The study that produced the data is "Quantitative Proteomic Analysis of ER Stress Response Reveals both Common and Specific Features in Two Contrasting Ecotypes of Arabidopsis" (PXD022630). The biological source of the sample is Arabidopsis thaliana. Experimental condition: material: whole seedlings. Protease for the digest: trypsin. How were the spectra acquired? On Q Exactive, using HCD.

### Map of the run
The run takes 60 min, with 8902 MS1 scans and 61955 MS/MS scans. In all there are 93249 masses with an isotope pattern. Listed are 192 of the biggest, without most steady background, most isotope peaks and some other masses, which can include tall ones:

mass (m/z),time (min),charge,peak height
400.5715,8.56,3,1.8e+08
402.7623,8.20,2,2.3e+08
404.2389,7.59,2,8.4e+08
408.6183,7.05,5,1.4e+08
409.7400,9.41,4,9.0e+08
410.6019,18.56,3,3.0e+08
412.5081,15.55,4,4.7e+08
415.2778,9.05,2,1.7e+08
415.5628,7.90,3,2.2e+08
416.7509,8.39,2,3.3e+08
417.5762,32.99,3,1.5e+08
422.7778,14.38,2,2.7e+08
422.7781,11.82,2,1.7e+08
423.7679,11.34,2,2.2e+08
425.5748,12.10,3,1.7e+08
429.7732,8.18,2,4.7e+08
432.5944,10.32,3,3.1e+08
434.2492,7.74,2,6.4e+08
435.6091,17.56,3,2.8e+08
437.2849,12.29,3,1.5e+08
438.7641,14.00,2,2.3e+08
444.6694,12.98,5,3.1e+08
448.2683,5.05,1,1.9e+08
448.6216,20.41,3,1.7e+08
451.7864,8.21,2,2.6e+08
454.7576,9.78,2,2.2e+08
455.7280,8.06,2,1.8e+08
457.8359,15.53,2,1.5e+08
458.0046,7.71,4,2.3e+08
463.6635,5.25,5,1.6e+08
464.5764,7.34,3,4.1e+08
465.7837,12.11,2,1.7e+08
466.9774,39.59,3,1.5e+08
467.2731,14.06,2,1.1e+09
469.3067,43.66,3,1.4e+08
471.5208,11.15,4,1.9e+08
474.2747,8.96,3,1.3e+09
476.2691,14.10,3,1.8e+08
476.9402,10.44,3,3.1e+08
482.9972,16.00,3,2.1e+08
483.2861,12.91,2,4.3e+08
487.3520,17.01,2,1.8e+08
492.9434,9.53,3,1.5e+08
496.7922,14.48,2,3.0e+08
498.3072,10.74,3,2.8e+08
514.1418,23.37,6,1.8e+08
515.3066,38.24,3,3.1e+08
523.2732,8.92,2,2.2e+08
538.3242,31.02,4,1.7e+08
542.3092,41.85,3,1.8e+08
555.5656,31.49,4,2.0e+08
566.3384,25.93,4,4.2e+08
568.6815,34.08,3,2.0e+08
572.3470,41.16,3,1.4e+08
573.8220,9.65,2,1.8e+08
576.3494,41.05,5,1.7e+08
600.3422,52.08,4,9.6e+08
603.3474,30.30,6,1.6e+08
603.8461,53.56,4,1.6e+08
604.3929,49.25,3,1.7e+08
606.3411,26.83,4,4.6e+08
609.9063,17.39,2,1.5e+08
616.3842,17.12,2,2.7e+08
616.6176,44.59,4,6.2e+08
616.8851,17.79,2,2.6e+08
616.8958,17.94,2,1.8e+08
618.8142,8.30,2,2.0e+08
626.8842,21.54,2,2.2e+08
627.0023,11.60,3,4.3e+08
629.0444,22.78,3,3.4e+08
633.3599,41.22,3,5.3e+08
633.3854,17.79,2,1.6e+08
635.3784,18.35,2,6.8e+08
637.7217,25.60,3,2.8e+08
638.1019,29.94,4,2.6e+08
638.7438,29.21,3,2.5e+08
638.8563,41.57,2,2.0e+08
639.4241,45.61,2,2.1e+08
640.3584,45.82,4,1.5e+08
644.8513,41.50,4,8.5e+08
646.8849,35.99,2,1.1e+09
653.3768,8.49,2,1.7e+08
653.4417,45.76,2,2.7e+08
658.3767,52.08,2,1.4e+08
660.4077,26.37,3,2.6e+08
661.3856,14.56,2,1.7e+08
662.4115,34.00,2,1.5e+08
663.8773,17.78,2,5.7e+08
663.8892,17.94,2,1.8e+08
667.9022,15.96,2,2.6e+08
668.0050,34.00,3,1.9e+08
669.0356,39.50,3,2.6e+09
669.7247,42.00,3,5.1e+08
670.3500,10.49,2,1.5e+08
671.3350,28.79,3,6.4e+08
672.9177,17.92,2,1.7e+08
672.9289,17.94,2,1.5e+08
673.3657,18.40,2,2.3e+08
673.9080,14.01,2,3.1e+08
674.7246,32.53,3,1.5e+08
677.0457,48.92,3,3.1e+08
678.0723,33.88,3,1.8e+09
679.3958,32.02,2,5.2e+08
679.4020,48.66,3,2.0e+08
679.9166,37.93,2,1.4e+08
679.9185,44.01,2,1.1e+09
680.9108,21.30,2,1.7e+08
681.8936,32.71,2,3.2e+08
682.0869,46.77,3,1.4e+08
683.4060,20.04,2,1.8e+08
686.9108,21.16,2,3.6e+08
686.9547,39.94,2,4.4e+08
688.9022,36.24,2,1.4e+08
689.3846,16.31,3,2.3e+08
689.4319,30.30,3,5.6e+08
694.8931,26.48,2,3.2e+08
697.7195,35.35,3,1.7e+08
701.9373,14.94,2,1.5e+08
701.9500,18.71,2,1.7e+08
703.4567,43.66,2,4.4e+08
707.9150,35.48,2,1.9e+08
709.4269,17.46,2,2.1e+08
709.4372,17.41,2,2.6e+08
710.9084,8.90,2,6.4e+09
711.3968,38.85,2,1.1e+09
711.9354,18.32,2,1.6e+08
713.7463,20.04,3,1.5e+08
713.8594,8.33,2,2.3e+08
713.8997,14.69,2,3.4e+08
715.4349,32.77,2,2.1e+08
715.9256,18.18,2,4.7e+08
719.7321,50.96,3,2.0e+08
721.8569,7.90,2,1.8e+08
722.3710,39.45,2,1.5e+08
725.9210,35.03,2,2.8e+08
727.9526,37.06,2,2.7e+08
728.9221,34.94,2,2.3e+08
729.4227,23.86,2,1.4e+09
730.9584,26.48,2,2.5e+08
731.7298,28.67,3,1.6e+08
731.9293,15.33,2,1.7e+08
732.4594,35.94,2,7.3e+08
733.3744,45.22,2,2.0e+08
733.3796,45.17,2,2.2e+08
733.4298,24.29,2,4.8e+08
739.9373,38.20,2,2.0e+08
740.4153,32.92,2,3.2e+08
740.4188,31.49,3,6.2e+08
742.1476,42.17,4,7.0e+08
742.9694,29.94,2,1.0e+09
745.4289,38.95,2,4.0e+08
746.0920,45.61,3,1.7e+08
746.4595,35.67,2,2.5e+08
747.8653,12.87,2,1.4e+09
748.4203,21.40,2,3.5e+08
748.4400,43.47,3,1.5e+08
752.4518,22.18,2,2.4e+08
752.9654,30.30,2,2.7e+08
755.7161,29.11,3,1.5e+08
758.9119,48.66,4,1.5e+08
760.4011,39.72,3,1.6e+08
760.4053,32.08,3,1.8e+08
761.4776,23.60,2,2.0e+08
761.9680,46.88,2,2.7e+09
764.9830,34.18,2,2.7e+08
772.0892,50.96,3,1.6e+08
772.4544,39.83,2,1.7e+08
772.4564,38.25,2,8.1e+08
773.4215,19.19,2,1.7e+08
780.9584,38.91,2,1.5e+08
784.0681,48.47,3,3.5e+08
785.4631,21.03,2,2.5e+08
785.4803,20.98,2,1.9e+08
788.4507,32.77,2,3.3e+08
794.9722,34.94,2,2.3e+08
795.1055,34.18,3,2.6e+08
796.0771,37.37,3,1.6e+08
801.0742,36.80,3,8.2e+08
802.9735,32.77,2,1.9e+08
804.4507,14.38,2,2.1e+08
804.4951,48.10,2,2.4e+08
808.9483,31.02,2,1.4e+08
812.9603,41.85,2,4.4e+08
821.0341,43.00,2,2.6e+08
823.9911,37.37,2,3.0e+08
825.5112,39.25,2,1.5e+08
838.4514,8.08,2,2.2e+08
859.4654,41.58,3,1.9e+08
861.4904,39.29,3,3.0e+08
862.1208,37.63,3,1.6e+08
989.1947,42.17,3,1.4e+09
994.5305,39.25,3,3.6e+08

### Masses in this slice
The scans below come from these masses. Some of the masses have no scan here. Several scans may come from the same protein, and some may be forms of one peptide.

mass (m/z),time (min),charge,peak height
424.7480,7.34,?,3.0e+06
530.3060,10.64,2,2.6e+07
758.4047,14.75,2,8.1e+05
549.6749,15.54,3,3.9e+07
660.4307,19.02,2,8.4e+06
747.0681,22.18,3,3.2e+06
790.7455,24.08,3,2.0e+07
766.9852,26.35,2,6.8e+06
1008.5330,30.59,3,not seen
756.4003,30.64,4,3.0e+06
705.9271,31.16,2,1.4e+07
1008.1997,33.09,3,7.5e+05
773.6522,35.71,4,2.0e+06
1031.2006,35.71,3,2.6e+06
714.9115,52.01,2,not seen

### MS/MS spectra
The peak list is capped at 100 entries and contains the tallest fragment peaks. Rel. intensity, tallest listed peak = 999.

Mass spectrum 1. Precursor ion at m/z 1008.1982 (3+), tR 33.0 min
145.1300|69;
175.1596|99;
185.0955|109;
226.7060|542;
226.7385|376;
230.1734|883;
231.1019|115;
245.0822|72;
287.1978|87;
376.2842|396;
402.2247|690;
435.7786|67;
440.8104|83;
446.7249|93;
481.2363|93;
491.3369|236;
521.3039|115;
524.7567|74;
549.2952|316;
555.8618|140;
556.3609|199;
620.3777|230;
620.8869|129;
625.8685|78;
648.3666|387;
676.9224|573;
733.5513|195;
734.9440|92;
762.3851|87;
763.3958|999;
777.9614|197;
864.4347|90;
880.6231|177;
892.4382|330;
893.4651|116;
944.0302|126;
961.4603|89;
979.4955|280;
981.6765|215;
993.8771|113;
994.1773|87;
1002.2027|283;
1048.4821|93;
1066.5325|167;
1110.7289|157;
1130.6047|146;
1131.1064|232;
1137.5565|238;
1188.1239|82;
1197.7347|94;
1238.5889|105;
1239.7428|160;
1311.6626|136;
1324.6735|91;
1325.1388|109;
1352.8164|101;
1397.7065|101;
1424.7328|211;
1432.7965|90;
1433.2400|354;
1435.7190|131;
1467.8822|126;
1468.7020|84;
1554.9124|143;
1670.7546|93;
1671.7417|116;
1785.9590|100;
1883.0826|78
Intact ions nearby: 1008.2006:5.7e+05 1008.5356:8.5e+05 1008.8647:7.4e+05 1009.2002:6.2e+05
Interpretation: (tmt)-GDFVDESSATTESDLEETFK(tmt)K(tmt), 0.99
From: Phosphoenolpyruvate carboxylase 1 (PPC1, Q9MAH0)
Peak labels: 376.28 (y1) | 733.55 (y2) | 880.62 (y3) | 440.81 (y3^2) | 981.68 (y4) | 491.34 (y4^2) | 1110.73 (y5) | 555.86 (y5^2) | 1239.74 (y6) | 620.38 (y6^2) | 1352.82 (y7) | 676.92 (y7^2) | 1467.88 (y8) | 1554.91 (y9) | 777.96 (y9^2) | 1130.60 (y16^2) | 1188.12 (y17^2) | 287.20 (b1) | 402.22 (b2) | 549.30 (b3) | 648.37 (b4) | 763.40 (b5) | 892.44 (b6) | 979.50 (b7) | 1066.53 (b8) | 1137.56 (b9) | 1238.59 (b10) | 1468.70 (b12) | 1670.75 (b14) | 961.46 (b7-H2O) | 1048.48 (b8-H2O) | 521.30 (a3) | 1002.20 (precursor-H2O^3) | 231.10 (internal-TE) | 245.08 (internal-DE) | 230.17 (tag ion) | 620.89 (y6^2 13C) | 1131.11 (y16^2 13C) | 1671.74 (b14 13C)

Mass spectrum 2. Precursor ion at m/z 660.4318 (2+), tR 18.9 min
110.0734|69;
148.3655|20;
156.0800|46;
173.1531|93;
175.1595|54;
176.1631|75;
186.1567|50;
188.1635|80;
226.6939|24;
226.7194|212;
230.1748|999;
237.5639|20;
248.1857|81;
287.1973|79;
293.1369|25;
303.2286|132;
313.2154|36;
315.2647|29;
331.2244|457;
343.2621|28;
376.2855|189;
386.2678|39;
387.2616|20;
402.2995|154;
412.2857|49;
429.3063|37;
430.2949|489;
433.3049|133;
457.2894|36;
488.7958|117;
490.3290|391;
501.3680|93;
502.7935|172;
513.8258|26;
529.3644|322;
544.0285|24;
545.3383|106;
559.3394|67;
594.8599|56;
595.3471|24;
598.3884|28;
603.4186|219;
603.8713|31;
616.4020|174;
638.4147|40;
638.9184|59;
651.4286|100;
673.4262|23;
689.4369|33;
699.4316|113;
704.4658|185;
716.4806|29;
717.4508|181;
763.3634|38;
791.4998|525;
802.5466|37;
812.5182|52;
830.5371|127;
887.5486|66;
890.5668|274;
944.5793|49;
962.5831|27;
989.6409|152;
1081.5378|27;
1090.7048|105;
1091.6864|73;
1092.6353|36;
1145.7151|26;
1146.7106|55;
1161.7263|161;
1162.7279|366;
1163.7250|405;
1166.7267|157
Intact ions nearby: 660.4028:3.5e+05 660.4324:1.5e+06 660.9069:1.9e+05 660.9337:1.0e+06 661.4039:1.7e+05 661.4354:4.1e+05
Interpretation: (tmt)-TVVSTLGGK(tmt), 0.99
From: Probable inactive shikimate kinase like 2, chloroplastic (SKL2, O82290)
Peak labels: 376.29 (y1) | 433.30 (y2) | 490.33 (y3) | 603.42 (y4) | 704.47 (y5) | 791.50 (y6) | 890.57 (y7) | 989.64 (y8) | 331.22 (b1) | 430.29 (b2) | 529.36 (b3) | 616.40 (b4) | 717.45 (b5) | 830.54 (b6) | 887.55 (b7) | 944.58 (b8) | 412.29 (b2-H2O) | 598.39 (b4-H2O) | 699.43 (b5-H2O) | 812.52 (b6-H2O) | 303.23 (a1) | 402.30 (a2) | 501.37 (a3) | 802.55 (a6) | 651.43 (precursor-H2O^2) | 230.17 (tag ion)

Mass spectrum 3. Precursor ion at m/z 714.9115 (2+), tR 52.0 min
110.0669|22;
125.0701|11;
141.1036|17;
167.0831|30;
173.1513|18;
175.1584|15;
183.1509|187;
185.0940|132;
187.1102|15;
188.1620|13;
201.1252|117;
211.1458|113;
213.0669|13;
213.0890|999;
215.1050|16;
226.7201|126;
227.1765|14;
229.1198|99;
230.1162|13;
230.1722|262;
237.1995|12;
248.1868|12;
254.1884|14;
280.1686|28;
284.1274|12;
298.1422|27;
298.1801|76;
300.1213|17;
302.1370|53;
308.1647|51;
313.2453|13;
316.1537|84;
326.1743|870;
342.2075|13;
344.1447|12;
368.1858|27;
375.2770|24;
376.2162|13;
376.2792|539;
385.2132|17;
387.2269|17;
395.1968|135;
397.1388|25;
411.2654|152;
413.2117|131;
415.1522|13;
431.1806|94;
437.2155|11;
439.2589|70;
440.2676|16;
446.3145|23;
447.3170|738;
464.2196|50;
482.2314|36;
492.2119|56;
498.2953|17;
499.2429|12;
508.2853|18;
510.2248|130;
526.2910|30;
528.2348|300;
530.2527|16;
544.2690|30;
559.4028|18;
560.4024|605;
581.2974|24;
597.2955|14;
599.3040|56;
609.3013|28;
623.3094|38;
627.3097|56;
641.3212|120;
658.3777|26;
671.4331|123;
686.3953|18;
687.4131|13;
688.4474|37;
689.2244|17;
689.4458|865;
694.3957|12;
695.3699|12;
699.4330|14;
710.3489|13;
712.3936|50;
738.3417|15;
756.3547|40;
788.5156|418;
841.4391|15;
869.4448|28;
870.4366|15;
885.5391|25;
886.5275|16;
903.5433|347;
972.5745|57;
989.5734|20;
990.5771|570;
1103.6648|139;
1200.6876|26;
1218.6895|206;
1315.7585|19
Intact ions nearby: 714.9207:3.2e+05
Interpretation: (tmt)-YM(ox)TDLLAK(tmt), 0.55; else none of these, 0.45
From: Polyprotein, putative (T18F15.5, Q94LA8), if the peptide is right
Peak labels: 376.28 (y1) | 447.32 (y2) | 560.40 (y3) | 788.52 (y5) | 641.32 (b3) | 756.35 (b4) | 623.31 (b3-H2O) | 738.34 (b4-H2O) | 989.57 (b7-CH4SO) | 342.21 (internal-DLL) | 230.17 (tag ion)

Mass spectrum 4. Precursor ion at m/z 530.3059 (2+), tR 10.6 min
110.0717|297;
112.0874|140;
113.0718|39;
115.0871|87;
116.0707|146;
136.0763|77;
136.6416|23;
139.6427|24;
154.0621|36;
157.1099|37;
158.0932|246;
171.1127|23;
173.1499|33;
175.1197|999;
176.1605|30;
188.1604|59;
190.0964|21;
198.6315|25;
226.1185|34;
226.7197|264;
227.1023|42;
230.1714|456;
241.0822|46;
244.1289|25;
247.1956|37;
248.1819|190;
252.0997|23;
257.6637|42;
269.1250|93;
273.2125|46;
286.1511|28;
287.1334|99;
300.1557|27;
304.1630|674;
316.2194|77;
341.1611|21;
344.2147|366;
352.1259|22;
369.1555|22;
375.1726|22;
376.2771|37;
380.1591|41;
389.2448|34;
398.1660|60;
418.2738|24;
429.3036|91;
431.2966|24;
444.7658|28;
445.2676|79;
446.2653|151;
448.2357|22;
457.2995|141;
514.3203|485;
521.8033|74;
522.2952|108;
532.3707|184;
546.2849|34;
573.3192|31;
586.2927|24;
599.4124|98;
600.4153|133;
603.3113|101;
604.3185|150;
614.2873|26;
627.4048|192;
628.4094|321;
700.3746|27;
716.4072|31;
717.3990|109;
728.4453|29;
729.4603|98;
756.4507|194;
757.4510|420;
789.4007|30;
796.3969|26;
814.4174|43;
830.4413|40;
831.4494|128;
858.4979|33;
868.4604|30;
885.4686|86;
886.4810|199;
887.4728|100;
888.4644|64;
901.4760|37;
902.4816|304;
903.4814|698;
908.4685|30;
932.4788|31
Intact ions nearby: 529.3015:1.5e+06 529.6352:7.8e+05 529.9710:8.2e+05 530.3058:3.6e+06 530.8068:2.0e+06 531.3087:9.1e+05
Interpretation: (tmt)-NIGIEER, 0.95
From: Phosphoenolpyruvate carboxylase 1 (PPC1, Q9MAH0)
Peak labels: 175.12 (y1) | 304.16 (y2) | 546.28 (y4) | 603.31 (y5) | 344.21 (b1) | 457.30 (b2) | 514.32 (b3) | 627.40 (b4) | 756.45 (b5) | 157.11 (y1-H2O) | 158.09 (y1-NH3) | 286.15 (y2-H2O) | 287.13 (y2-NH3) | 868.46 (b6-NH3) | 316.22 (a1) | 429.30 (a2) | 599.41 (a4) | 728.45 (a5) | 300.16 (internal-GIE) | 112.09 (imm R-NH3) | 230.17 (tag ion)

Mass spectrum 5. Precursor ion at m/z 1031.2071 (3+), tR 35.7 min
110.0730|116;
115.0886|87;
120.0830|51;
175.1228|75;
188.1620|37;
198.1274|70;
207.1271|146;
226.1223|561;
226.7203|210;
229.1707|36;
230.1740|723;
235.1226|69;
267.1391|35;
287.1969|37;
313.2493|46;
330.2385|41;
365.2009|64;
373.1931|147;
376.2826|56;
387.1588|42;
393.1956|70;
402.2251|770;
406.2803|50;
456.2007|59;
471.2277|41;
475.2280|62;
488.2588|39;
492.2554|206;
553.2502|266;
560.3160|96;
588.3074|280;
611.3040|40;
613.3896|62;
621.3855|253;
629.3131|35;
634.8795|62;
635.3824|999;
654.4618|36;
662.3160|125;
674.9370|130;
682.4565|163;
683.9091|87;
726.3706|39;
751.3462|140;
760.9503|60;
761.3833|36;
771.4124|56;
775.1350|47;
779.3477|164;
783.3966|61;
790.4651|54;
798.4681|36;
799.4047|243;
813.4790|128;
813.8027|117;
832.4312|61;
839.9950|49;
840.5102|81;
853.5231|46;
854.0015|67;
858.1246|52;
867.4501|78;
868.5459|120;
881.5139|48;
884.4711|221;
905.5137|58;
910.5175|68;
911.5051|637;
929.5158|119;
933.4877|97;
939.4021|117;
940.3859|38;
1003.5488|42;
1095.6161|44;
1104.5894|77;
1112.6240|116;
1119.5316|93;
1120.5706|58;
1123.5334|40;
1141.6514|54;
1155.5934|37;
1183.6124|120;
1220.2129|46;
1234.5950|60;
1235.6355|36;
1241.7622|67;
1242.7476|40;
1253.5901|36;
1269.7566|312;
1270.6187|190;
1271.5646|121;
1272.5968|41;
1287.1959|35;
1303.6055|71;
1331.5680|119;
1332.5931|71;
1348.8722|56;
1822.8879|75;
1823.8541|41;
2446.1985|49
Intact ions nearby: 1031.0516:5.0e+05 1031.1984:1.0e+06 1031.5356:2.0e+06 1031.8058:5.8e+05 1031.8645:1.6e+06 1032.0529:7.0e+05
Interpretation: (tmt)-GDWPNIK(tmt)PPGWDPSSDTGPHPQFT, 0.99
From: Probable inactive shikimate kinase like 2, chloroplastic (SKL2, O82290)
Peak labels: 267.14 (y2) | 492.26 (y4) | 629.31 (y5) | 726.37 (y6) | 783.40 (y7) | 287.20 (b1) | 402.23 (b2) | 588.31 (b3) | 799.40 (b5) | 1269.76 (b7) | 635.38 (b7^2) | 683.91 (b8^2) | 760.95 (b10^2) | 854.00 (b11^2) | 911.51 (b12^2) | 1003.55 (b14^2) | 1104.59 (b16^2) | 1183.61 (b18^2) | 475.23 (y4-NH3) | 611.30 (y5-H2O) | 560.32 (a3) | 771.41 (a5) | 1241.76 (a7) | 198.13 (internal-PQ-CO) | 207.13 (internal-PH-CO) | 226.12 (internal-PQ) | 235.12 (internal-PH) | 373.19 (internal-PQF) | 387.16 (internal-DPSS) | 393.20 (internal-TGPH) | 456.20 (internal-PGWD) | 553.25 (internal-PPGWD) | 682.46 (internal-PNIK(tmt)) | 110.07 (imm H) | 120.08 (imm F) | 230.17 (tag ion) | 1242.75 (a7 13C)

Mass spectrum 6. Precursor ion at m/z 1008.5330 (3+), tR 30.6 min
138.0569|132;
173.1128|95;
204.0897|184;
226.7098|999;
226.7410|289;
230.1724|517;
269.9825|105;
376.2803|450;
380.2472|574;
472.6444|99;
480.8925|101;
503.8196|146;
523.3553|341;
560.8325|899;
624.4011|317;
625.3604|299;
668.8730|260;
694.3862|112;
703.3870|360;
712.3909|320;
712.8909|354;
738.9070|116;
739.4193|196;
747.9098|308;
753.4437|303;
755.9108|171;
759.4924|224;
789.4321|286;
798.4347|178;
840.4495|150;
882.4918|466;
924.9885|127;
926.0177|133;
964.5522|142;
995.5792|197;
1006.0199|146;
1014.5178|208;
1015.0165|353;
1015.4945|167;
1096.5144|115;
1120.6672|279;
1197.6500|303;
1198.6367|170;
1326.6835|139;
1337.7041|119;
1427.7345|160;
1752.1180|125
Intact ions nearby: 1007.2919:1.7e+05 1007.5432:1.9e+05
Interpretation: (tmt)-K(tmt)GDFVDESSATTESDIEETFK(tmt) picked at isotope +1, 0.70; else (tmt)-K(tmt)GDFVDESSATTESDLEETFK(tmt) picked at isotope +1, 0.25
The I/L forms fit the peaks equally well.
From: Phosphoenolpyruvate carboxylase 1 (PPC1, Q9MAH0) (or a close relative)
Peak labels (first sequence): 376.28 (y1) | 523.36 (y2) | 624.40 (y3) | 753.44 (y4) | 882.49 (y5) | 995.58 (y6) | 1197.65 (y8) | 1326.68 (y9) | 1427.73 (y10) | 759.49 (b3) | 380.25 (b3^2) | 1120.67 (b6) | 560.83 (b6^2) | 625.36 (b7^2) | 668.87 (b8^2) | 712.39 (b9^2) | 747.91 (b10^2) | 798.43 (b11^2) | 1014.52 (b15^2) | 703.39 (b9-H2O^2) | 738.91 (b10-H2O^2) | 789.43 (b11-H2O^2) | 840.45 (b12-NH3^2) | 230.17 (tag ion) | 712.89 (b9^2 13C) | 739.42 (b10-H2O^2 13C) | 1015.02 (b15^2 13C) | 1198.64 (y8 13C)

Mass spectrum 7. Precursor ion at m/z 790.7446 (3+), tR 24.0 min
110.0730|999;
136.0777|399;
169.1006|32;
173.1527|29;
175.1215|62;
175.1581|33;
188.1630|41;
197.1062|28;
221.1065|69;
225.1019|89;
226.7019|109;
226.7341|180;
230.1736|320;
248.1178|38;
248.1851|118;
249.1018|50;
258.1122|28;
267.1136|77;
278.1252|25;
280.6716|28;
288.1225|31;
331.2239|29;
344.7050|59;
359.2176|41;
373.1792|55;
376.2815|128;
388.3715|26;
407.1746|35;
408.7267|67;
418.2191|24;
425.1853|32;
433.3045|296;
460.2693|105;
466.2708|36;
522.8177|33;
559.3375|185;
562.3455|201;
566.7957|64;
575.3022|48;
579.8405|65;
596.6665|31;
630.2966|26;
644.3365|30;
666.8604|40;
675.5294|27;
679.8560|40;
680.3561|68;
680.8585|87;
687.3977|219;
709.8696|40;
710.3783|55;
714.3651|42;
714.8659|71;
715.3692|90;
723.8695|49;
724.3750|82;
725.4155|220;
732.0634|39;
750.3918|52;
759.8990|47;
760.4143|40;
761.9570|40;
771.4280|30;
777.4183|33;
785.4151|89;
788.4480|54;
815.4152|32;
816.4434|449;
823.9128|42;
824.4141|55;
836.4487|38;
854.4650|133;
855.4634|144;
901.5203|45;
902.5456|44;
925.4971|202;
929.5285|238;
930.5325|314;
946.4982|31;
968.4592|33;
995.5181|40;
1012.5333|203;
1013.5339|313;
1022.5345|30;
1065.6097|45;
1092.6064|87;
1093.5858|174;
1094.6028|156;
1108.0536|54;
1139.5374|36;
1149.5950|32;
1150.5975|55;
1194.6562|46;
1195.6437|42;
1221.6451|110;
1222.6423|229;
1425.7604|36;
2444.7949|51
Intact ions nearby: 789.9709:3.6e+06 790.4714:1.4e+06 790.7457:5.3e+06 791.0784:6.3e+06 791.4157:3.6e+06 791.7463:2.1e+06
Interpretation: (tmt)-ETVQELYEHSAEYEGK(tmt), 0.99
From: Phosphoenolpyruvate carboxylase 1 (PPC1, Q9MAH0)
Peak labels: 376.28 (y1) | 433.30 (y2) | 562.35 (y3) | 725.42 (y4) | 854.47 (y5) | 925.50 (y6) | 1012.53 (y7) | 1149.60 (y8) | 575.30 (y8^2) | 359.22 (b1) | 460.27 (b2) | 559.34 (b3) | 687.40 (b4) | 816.44 (b5) | 929.53 (b6) | 1092.61 (b7) | 1221.65 (b8) | 679.86 (b9^2) | 836.45 (y5-H2O) | 714.37 (b10-H2O^2) | 714.87 (b10-NH3^2) | 331.22 (a1) | 788.45 (a5) | 197.11 (internal-HS-CO) | 225.10 (internal-HS) | 249.10 (internal-EH-H2O) | 258.11 (internal-QE) | 267.11 (internal-EH) | 288.12 (internal-SAE) | 425.19 (internal-EHSA) | 110.07 (imm H) | 136.08 (imm Y) | 230.17 (tag ion) | 715.37 (b10-NH3^2 13C) | 855.46 (y5 13C)

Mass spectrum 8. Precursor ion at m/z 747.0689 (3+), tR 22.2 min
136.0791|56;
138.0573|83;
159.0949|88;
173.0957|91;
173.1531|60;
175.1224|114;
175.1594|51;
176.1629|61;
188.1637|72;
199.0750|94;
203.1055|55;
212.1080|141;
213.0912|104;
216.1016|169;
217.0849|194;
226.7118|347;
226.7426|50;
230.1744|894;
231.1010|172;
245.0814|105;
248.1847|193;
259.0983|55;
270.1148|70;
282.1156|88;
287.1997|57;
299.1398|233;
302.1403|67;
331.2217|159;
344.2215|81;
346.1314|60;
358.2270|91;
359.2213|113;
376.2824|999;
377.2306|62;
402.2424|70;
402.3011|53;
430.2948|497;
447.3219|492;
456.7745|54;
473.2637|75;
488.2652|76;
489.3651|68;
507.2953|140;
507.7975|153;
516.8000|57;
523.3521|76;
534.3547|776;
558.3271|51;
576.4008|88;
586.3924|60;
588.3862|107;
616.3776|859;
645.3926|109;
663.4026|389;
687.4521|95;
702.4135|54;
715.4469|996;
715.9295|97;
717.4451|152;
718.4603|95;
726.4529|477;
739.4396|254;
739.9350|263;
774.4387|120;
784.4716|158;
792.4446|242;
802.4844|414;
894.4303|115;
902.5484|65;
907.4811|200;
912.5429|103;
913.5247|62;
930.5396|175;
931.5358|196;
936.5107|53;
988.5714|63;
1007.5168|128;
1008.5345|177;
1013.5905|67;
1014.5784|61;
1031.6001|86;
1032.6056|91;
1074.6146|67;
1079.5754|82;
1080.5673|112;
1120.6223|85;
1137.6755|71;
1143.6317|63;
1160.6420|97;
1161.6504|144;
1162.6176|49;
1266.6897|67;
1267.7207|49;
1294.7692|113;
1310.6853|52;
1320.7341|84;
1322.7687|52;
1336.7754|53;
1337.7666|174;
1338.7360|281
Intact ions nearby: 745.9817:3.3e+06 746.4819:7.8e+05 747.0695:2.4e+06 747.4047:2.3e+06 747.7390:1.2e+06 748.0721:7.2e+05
Interpretation: (tmt)-TVWVSQTEATDEESAK(tmt), 0.99
From: Probable inactive shikimate kinase like 2, chloroplastic (SKL2, O82290)
Peak labels: 376.28 (y1) | 447.32 (y2) | 534.35 (y3) | 663.40 (y4) | 792.44 (y5) | 907.48 (y6) | 1008.53 (y7) | 1079.58 (y8) | 331.22 (b1) | 430.29 (b2) | 616.38 (b3) | 715.45 (b4) | 802.48 (b5) | 930.54 (b6) | 1031.60 (b7) | 1160.64 (b8) | 645.39 (y4-H2O) | 774.44 (y5-H2O) | 784.47 (b5-H2O) | 912.54 (b6-H2O) | 913.52 (b6-NH3) | 1013.59 (b7-H2O) | 1014.58 (b7-NH3) | 1143.63 (b8-NH3) | 402.30 (a2) | 588.39 (a3) | 687.45 (a4) | 902.55 (a6) | 173.10 (internal-AT) | 199.08 (internal-TD-H2O) | 203.11 (internal-TE-CO) | 213.09 (internal-TE-H2O) | 216.10 (internal-SQ) | 217.08 (internal-TD) | 231.10 (internal-TE) | 245.08 (internal-DE) | 259.10 (internal-EE) | 302.14 (internal-TEA) | 346.13 (internal-TDE) | 159.09 (imm W) | 230.17 (tag ion) | 931.54 (b6 13C) | 1032.61 (b7 13C)

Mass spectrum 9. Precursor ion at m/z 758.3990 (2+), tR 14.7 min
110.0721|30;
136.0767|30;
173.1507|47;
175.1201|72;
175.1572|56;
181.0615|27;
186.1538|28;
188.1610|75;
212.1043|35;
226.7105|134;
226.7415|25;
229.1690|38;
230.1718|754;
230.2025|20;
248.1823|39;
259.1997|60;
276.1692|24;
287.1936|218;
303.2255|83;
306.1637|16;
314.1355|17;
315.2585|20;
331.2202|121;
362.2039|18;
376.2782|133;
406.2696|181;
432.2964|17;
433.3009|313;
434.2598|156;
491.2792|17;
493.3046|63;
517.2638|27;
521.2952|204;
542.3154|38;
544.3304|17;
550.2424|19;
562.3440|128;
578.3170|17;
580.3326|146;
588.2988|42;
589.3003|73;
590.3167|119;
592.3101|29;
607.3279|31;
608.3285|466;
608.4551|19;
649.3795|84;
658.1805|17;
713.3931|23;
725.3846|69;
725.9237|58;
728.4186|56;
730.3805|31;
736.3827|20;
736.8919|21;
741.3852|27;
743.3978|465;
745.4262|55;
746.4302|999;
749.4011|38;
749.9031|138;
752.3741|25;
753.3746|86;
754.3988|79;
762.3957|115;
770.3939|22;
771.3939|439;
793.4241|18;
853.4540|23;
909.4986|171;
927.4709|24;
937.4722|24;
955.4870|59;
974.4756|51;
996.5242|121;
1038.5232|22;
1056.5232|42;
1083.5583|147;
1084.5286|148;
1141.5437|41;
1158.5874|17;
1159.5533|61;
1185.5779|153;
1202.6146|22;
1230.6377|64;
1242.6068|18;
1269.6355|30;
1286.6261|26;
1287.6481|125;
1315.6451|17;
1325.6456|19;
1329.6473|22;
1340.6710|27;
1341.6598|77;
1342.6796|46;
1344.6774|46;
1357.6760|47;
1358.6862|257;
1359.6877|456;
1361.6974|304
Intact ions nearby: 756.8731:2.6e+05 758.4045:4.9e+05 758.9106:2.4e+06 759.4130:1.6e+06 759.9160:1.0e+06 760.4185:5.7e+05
Interpretation: (tmt)-TPNPDVLC(cam)NTR, 0.90
From: tRNA-5-taurinomethyluridine 2-sulfurtransferase (At1g51310, F4I824)
Peak labels: 175.12 (y1) | 276.17 (y2) | 550.24 (y4) | 762.40 (y6) | 974.48 (y8) | 1185.58 (y10) | 331.22 (b1) | 542.32 (b3) | 754.40 (b5) | 853.45 (b6) | 1341.66 (b10) | 736.38 (b5-H2O) | 303.23 (a1) | 749.40 (precursor-H2O^2) | 230.17 (tag ion) | 1342.68 (b10 13C)
Apparently also in the isolation window: (tmt)-GFSSYPSEGK(tmt) [z=2] - 376.28 (y1) | 433.30 (y2) | 434.26 (b2) | 521.30 (b3) | 562.34 (y3) | 608.33 (b4) | 649.38 (y4) | 746.43 (y5) | 771.39 (b5) | 909.50 (y6) | 955.49 (b7) | 996.52 (y7) | 1083.56 (y8) | 1084.53 (b8) | 1141.54 (b9) | 1230.64 (y9)

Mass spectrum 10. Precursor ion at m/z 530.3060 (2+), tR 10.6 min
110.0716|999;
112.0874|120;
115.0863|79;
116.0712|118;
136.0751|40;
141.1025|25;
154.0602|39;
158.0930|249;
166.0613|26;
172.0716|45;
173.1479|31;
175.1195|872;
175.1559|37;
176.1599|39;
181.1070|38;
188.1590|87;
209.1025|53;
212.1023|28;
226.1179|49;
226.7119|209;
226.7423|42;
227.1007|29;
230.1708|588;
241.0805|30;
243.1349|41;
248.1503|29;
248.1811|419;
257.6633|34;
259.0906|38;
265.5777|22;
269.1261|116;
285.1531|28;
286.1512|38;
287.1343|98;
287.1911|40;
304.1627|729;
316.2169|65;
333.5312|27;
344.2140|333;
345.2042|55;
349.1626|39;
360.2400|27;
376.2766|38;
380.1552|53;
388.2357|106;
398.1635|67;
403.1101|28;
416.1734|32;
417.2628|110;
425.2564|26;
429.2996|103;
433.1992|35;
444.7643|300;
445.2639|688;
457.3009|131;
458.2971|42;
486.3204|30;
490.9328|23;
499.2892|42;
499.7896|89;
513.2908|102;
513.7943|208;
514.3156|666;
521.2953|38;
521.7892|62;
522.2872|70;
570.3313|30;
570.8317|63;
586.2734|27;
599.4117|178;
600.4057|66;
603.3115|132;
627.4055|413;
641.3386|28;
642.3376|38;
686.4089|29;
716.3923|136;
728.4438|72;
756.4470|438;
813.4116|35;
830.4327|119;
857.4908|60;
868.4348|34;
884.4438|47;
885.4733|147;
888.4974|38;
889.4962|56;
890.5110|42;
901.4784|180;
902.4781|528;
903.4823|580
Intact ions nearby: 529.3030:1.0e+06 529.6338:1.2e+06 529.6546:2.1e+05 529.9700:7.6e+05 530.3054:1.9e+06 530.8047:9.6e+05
The same precursor as scan 4 and at about the same time. The peaks in common include that scan's b1, b2, b3, b4, b5, y1, y2 and y5.
Interpretation: (tmt)-NIGIEER, 0.95
From: Phosphoenolpyruvate carboxylase 1 (PPC1, Q9MAH0)
Peak labels: 175.12 (y1) | 304.16 (y2) | 433.20 (y3) | 603.31 (y5) | 716.39 (y6) | 344.21 (b1) | 457.30 (b2) | 514.32 (b3) | 627.41 (b4) | 756.45 (b5) | 158.09 (y1-NH3) | 286.15 (y2-H2O) | 287.13 (y2-NH3) | 416.17 (y3-NH3) | 316.22 (a1) | 429.30 (a2) | 486.32 (a3) | 599.41 (a4) | 728.44 (a5) | 521.30 (precursor-H2O^2) | 521.79 (precursor-NH3^2) | 112.09 (imm R-NH3) | 230.17 (tag ion) | 458.30 (b2 13C) | 522.29 (precursor-NH3^2 13C) | 600.41 (a4 13C)

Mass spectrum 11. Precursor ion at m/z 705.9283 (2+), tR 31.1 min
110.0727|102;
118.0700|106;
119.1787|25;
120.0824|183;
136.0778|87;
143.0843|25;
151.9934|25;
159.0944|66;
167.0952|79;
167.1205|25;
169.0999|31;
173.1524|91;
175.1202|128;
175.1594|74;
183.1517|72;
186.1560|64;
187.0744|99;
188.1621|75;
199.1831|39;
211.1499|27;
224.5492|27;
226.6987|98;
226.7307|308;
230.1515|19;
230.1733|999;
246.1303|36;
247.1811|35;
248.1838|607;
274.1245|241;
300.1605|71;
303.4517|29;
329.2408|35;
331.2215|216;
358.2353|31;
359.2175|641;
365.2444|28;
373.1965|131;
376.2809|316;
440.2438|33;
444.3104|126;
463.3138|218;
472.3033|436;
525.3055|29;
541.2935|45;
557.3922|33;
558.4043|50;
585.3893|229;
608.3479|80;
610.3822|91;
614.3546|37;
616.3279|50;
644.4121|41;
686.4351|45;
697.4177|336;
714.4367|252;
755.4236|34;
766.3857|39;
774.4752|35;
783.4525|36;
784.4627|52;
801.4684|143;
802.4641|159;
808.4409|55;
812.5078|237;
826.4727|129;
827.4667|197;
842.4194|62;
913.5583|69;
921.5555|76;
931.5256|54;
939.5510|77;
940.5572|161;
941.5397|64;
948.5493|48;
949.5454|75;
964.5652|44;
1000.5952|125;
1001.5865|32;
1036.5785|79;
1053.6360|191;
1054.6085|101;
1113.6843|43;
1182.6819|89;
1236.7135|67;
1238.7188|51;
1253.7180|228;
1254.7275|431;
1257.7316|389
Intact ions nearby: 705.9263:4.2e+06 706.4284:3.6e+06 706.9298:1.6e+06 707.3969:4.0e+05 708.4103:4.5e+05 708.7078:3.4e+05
Interpretation: (tmt)-ELLESFSK(tmt), 0.99
From: Probable inactive shikimate kinase like 2, chloroplastic (SKL2, O82290)
Peak labels: 376.28 (y1) | 463.31 (y2) | 610.38 (y3) | 697.42 (y4) | 939.55 (y6) | 359.22 (b1) | 472.30 (b2) | 585.39 (b3) | 714.44 (b4) | 801.47 (b5) | 783.45 (b5-H2O) | 331.22 (a1) | 444.31 (a2) | 557.39 (a3) | 686.44 (a4) | 120.08 (imm F) | 230.17 (tag ion)

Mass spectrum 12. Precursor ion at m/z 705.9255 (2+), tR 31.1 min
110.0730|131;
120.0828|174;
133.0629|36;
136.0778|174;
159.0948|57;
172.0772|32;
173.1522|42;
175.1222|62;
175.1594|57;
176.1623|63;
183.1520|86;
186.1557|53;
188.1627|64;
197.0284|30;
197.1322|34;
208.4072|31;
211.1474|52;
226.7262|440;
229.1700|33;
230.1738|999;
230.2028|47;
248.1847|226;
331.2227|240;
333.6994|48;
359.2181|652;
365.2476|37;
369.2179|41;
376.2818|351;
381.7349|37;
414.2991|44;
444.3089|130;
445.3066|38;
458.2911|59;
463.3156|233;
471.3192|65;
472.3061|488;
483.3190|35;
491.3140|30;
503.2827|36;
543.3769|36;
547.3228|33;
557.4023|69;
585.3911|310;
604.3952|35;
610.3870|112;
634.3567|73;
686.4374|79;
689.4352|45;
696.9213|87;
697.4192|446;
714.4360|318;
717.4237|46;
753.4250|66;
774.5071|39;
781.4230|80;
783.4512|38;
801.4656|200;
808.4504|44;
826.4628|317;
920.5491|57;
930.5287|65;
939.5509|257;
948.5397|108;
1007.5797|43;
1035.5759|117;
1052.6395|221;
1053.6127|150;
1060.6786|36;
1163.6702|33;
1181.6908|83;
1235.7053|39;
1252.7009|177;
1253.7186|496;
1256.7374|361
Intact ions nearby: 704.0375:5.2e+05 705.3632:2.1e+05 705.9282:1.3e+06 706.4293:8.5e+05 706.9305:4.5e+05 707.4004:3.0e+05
The same precursor as scan 11 and at about the same time. Recurring here: that scan's b3, b4, b5, y1, y2, y3, y4 and y6.
Interpretation: (tmt)-ELLESFSK(tmt), 0.99
From: Probable inactive shikimate kinase like 2, chloroplastic (SKL2, O82290)
Peak labels: 376.28 (y1) | 463.32 (y2) | 610.39 (y3) | 697.42 (y4) | 826.46 (y5) | 939.55 (y6) | 1052.64 (y7) | 359.22 (b1) | 472.31 (b2) | 585.39 (b3) | 714.44 (b4) | 801.47 (b5) | 948.54 (b6) | 1035.58 (b7) | 445.31 (y2-H2O) | 808.45 (y5-H2O) | 783.45 (b5-H2O) | 930.53 (b6-H2O) | 331.22 (a1) | 444.31 (a2) | 686.44 (a4) | 920.55 (a6) | 1007.58 (a7) | 696.92 (precursor-H2O^2) | 120.08 (imm F) | 230.17 (tag ion)

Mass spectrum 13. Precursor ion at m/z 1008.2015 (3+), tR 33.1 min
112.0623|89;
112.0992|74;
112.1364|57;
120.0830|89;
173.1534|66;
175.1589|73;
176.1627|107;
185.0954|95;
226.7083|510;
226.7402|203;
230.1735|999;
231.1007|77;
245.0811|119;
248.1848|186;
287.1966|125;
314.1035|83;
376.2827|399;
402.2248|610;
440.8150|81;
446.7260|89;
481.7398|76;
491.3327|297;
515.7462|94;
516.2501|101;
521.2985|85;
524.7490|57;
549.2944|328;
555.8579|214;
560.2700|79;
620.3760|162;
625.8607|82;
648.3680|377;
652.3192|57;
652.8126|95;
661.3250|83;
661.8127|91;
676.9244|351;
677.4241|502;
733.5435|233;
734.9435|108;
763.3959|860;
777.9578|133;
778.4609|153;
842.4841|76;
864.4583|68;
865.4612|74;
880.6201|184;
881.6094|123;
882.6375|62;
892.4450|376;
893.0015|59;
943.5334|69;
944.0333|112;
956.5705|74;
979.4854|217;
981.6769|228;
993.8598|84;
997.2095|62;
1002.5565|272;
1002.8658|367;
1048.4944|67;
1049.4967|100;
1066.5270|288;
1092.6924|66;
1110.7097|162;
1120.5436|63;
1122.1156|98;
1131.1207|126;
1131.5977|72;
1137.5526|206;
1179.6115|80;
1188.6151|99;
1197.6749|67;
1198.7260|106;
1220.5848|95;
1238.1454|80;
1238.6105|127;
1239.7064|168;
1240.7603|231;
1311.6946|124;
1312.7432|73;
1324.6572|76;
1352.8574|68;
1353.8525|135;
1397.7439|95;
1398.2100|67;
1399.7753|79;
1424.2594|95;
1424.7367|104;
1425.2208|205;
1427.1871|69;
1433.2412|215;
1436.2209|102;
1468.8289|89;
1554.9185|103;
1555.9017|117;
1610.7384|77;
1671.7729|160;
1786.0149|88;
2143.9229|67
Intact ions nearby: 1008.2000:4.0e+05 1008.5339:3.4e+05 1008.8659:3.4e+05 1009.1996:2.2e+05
Same precursor as scan 1 and at about the same time. Shared peaks include scan 1's y4, y4^2, y5, y5^2, y6^2, y7^2, y9 and y9^2.
Interpretation: (tmt)-GDFVDESSATTESDLEETFK(tmt)K(tmt), 0.99
From: Phosphoenolpyruvate carboxylase 1 (PPC1, Q9MAH0)
Peak labels: 376.28 (y1) | 733.54 (y2) | 880.62 (y3) | 440.82 (y3^2) | 981.68 (y4) | 491.33 (y4^2) | 1110.71 (y5) | 555.86 (y5^2) | 620.38 (y6^2) | 1352.86 (y7) | 676.92 (y7^2) | 1554.92 (y9) | 777.96 (y9^2) | 842.48 (y10^2) | 893.00 (y11^2) | 943.53 (y12^2) | 287.20 (b1) | 402.22 (b2) | 549.29 (b3) | 648.37 (b4) | 763.40 (b5) | 892.45 (b6) | 979.49 (b7) | 1066.53 (b8) | 1137.55 (b9) | 1238.61 (b10) | 1092.69 (y5-H2O) | 1122.12 (y16-NH3^2) | 1179.61 (y17-NH3^2) | 1048.49 (b8-H2O) | 1220.58 (b10-H2O) | 521.30 (a3) | 864.46 (a6) | 231.10 (internal-TE) | 245.08 (internal-DE) | 120.08 (imm F) | 230.17 (tag ion) | 677.42 (y7^2 13C) | 778.46 (y9^2 13C) | 865.46 (a6 13C) | 881.61 (y3 13C) | 944.03 (y12^2 13C) | 1555.90 (y9 13C)

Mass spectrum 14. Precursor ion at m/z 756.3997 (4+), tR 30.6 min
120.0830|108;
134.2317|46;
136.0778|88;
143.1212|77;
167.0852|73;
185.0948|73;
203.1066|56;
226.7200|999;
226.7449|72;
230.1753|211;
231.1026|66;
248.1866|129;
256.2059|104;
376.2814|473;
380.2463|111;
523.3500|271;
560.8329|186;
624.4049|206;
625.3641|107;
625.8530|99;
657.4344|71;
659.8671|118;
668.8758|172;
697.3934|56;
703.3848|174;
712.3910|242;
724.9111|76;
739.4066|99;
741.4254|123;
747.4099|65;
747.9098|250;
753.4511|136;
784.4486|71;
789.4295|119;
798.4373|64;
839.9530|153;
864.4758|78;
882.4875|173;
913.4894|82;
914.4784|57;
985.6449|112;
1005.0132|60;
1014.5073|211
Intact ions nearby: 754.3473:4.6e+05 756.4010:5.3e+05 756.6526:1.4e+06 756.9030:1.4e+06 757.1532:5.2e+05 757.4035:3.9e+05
Interpretation: (tmt)-K(tmt)GDFVDESSATTESDLEETFK(tmt), 0.55; else (tmt)-K(tmt)GDFVDESSATTESDIEETFK(tmt), 0.40
The I/L forms fit the peaks equally well.
From: Phosphoenolpyruvate carboxylase 1 (PPC1, Q9MAH0) (or a close relative)
Peak labels (first sequence): 376.28 (y1) | 523.35 (y2) | 624.40 (y3) | 753.45 (y4) | 882.49 (y5) | 380.25 (b3^2) | 560.83 (b6^2) | 625.36 (b7^2) | 668.88 (b8^2) | 712.39 (b9^2) | 747.91 (b10^2) | 798.44 (b11^2) | 913.49 (b13^2) | 1014.51 (b15^2) | 864.48 (y5-H2O) | 659.87 (b8-H2O^2) | 703.38 (b9-H2O^2) | 739.41 (b10-NH3^2) | 789.43 (b11-H2O^2) | 839.95 (b12-H2O^2) | 185.09 (internal-TT-H2O) | 203.11 (internal-TT) | 231.10 (internal-TE) | 120.08 (imm F) | 230.18 (tag ion)

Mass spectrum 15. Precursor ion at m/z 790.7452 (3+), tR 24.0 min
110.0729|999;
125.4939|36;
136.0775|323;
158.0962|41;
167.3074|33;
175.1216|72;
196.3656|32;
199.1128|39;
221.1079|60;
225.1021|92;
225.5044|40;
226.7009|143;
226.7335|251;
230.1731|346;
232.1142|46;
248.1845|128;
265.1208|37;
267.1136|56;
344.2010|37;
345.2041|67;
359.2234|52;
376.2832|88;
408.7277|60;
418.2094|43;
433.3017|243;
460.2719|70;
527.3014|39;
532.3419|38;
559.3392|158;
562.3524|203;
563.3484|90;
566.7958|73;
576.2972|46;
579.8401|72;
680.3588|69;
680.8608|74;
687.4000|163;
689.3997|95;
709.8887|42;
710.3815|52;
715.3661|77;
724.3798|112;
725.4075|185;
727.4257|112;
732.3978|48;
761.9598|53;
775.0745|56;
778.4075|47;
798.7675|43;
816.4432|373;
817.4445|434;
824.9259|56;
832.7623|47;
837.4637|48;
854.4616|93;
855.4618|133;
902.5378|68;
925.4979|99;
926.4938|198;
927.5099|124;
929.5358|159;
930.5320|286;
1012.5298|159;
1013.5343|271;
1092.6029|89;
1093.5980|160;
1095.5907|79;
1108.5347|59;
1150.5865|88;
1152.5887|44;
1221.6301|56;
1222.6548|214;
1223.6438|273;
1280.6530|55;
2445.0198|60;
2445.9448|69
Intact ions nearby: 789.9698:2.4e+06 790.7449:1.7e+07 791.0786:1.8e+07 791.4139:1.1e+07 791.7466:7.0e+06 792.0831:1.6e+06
The same precursor as scan 7 and at about the same time. The peaks in common include that scan's b8, y1, y2, y3, y4, y5, y6 and y7.
Interpretation: (tmt)-ETVQELYEHSAEYEGK(tmt), 0.99
From: Phosphoenolpyruvate carboxylase 1 (PPC1, Q9MAH0)
Peak labels: 376.28 (y1) | 433.30 (y2) | 562.35 (y3) | 725.41 (y4) | 854.46 (y5) | 925.50 (y6) | 1012.53 (y7) | 359.22 (b1) | 460.27 (b2) | 559.34 (b3) | 687.40 (b4) | 816.44 (b5) | 929.54 (b6) | 1092.60 (b7) | 1221.63 (b8) | 566.80 (y8-NH3^2) | 110.07 (imm H) | 136.08 (imm Y) | 230.17 (tag ion) | 563.35 (y3 13C)

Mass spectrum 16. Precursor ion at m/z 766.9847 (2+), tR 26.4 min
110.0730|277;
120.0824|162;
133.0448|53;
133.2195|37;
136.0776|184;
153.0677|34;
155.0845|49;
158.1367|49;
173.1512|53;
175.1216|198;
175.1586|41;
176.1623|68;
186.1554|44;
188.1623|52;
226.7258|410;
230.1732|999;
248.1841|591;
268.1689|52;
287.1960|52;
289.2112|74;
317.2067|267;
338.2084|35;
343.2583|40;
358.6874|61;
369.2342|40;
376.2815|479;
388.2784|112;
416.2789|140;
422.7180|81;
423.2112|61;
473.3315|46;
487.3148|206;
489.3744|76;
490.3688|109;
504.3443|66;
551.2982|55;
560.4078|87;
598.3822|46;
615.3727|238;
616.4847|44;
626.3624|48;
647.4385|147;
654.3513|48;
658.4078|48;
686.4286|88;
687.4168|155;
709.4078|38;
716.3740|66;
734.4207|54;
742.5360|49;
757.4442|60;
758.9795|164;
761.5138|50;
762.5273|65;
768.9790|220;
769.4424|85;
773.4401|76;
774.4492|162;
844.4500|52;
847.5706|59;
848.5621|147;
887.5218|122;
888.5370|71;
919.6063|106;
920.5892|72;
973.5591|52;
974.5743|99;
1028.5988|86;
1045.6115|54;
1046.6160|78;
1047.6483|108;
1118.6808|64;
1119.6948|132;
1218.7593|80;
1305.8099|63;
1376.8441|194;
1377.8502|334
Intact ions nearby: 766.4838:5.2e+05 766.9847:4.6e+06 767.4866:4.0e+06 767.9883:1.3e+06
Interpretation: (tmt)-SVAQASLSALK(tmt), 0.99
From: Probable inactive shikimate kinase like 2, chloroplastic (SKL2, O82290)
Peak labels: 376.28 (y1) | 489.37 (y2) | 560.41 (y3) | 647.44 (y4) | 847.57 (y6) | 317.21 (b1) | 416.28 (b2) | 487.31 (b3) | 615.37 (b4) | 686.43 (b5) | 773.44 (b6) | 973.56 (b8) | 742.54 (y5-H2O) | 289.21 (a1) | 388.28 (a2) | 230.17 (tag ion)

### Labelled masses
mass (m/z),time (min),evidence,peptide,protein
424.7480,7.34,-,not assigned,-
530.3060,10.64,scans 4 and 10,(tmt)-NIGIEER,PPC1
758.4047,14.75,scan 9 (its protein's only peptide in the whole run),(tmt)-TPNPDVLC(cam)NTR,tRNA-5-taurinomethyluridine 2-sulfurtransferase (F4I824) (rests on one peptide)
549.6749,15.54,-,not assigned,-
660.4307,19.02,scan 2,(tmt)-TVVSTLGGK(tmt),SKL2
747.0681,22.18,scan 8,(tmt)-TVWVSQTEATDEESAK(tmt),SKL2
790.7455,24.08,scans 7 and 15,(tmt)-ETVQELYEHSAEYEGK(tmt),PPC1
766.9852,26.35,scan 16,(tmt)-SVAQASLSALK(tmt),SKL2
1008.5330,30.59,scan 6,(tmt)-K(tmt)GDFVDESSATTESDIEETFK(tmt) picked at isotope +1 (I or L uncertain),PPC1 (or a close relative)
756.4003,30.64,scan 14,(tmt)-K(tmt)GDFVDESSATTESDLEETFK(tmt) (I or L uncertain),PPC1 (or a close relative)
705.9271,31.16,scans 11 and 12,(tmt)-ELLESFSK(tmt),SKL2
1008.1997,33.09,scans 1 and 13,(tmt)-GDFVDESSATTESDLEETFK(tmt)K(tmt),PPC1
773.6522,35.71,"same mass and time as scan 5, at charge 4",(tmt)-GDWPNIK(tmt)PPGWDPSSDTGPHPQFT,SKL2
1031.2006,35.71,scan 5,(tmt)-GDWPNIK(tmt)PPGWDPSSDTGPHPQFT,SKL2
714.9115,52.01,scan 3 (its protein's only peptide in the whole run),(tmt)-YM(ox)TDLLAK(tmt) (uncertain),"T18F15.5, if the peptide is right (rests on one peptide)"

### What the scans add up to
- Scans 1, 4, 6, 7, 10, 13, 14 and 15: 5 peptides of Phosphoenolpyruvate carboxylase 1 (PPC1, Q9MAH0). These scans cover residues 55-70, 124-145 and 265-271 of its 967 residues. 2 of the peptides could also come from a close relative.
- Scans 2, 5, 8, 11, 12 and 16: 5 peptides of Probable inactive shikimate kinase like 2, chloroplastic (SKL2, O82290). These scans cover residues 218-225, 257-265, 283-298, 331-341 and 364-387 of its 387 residues.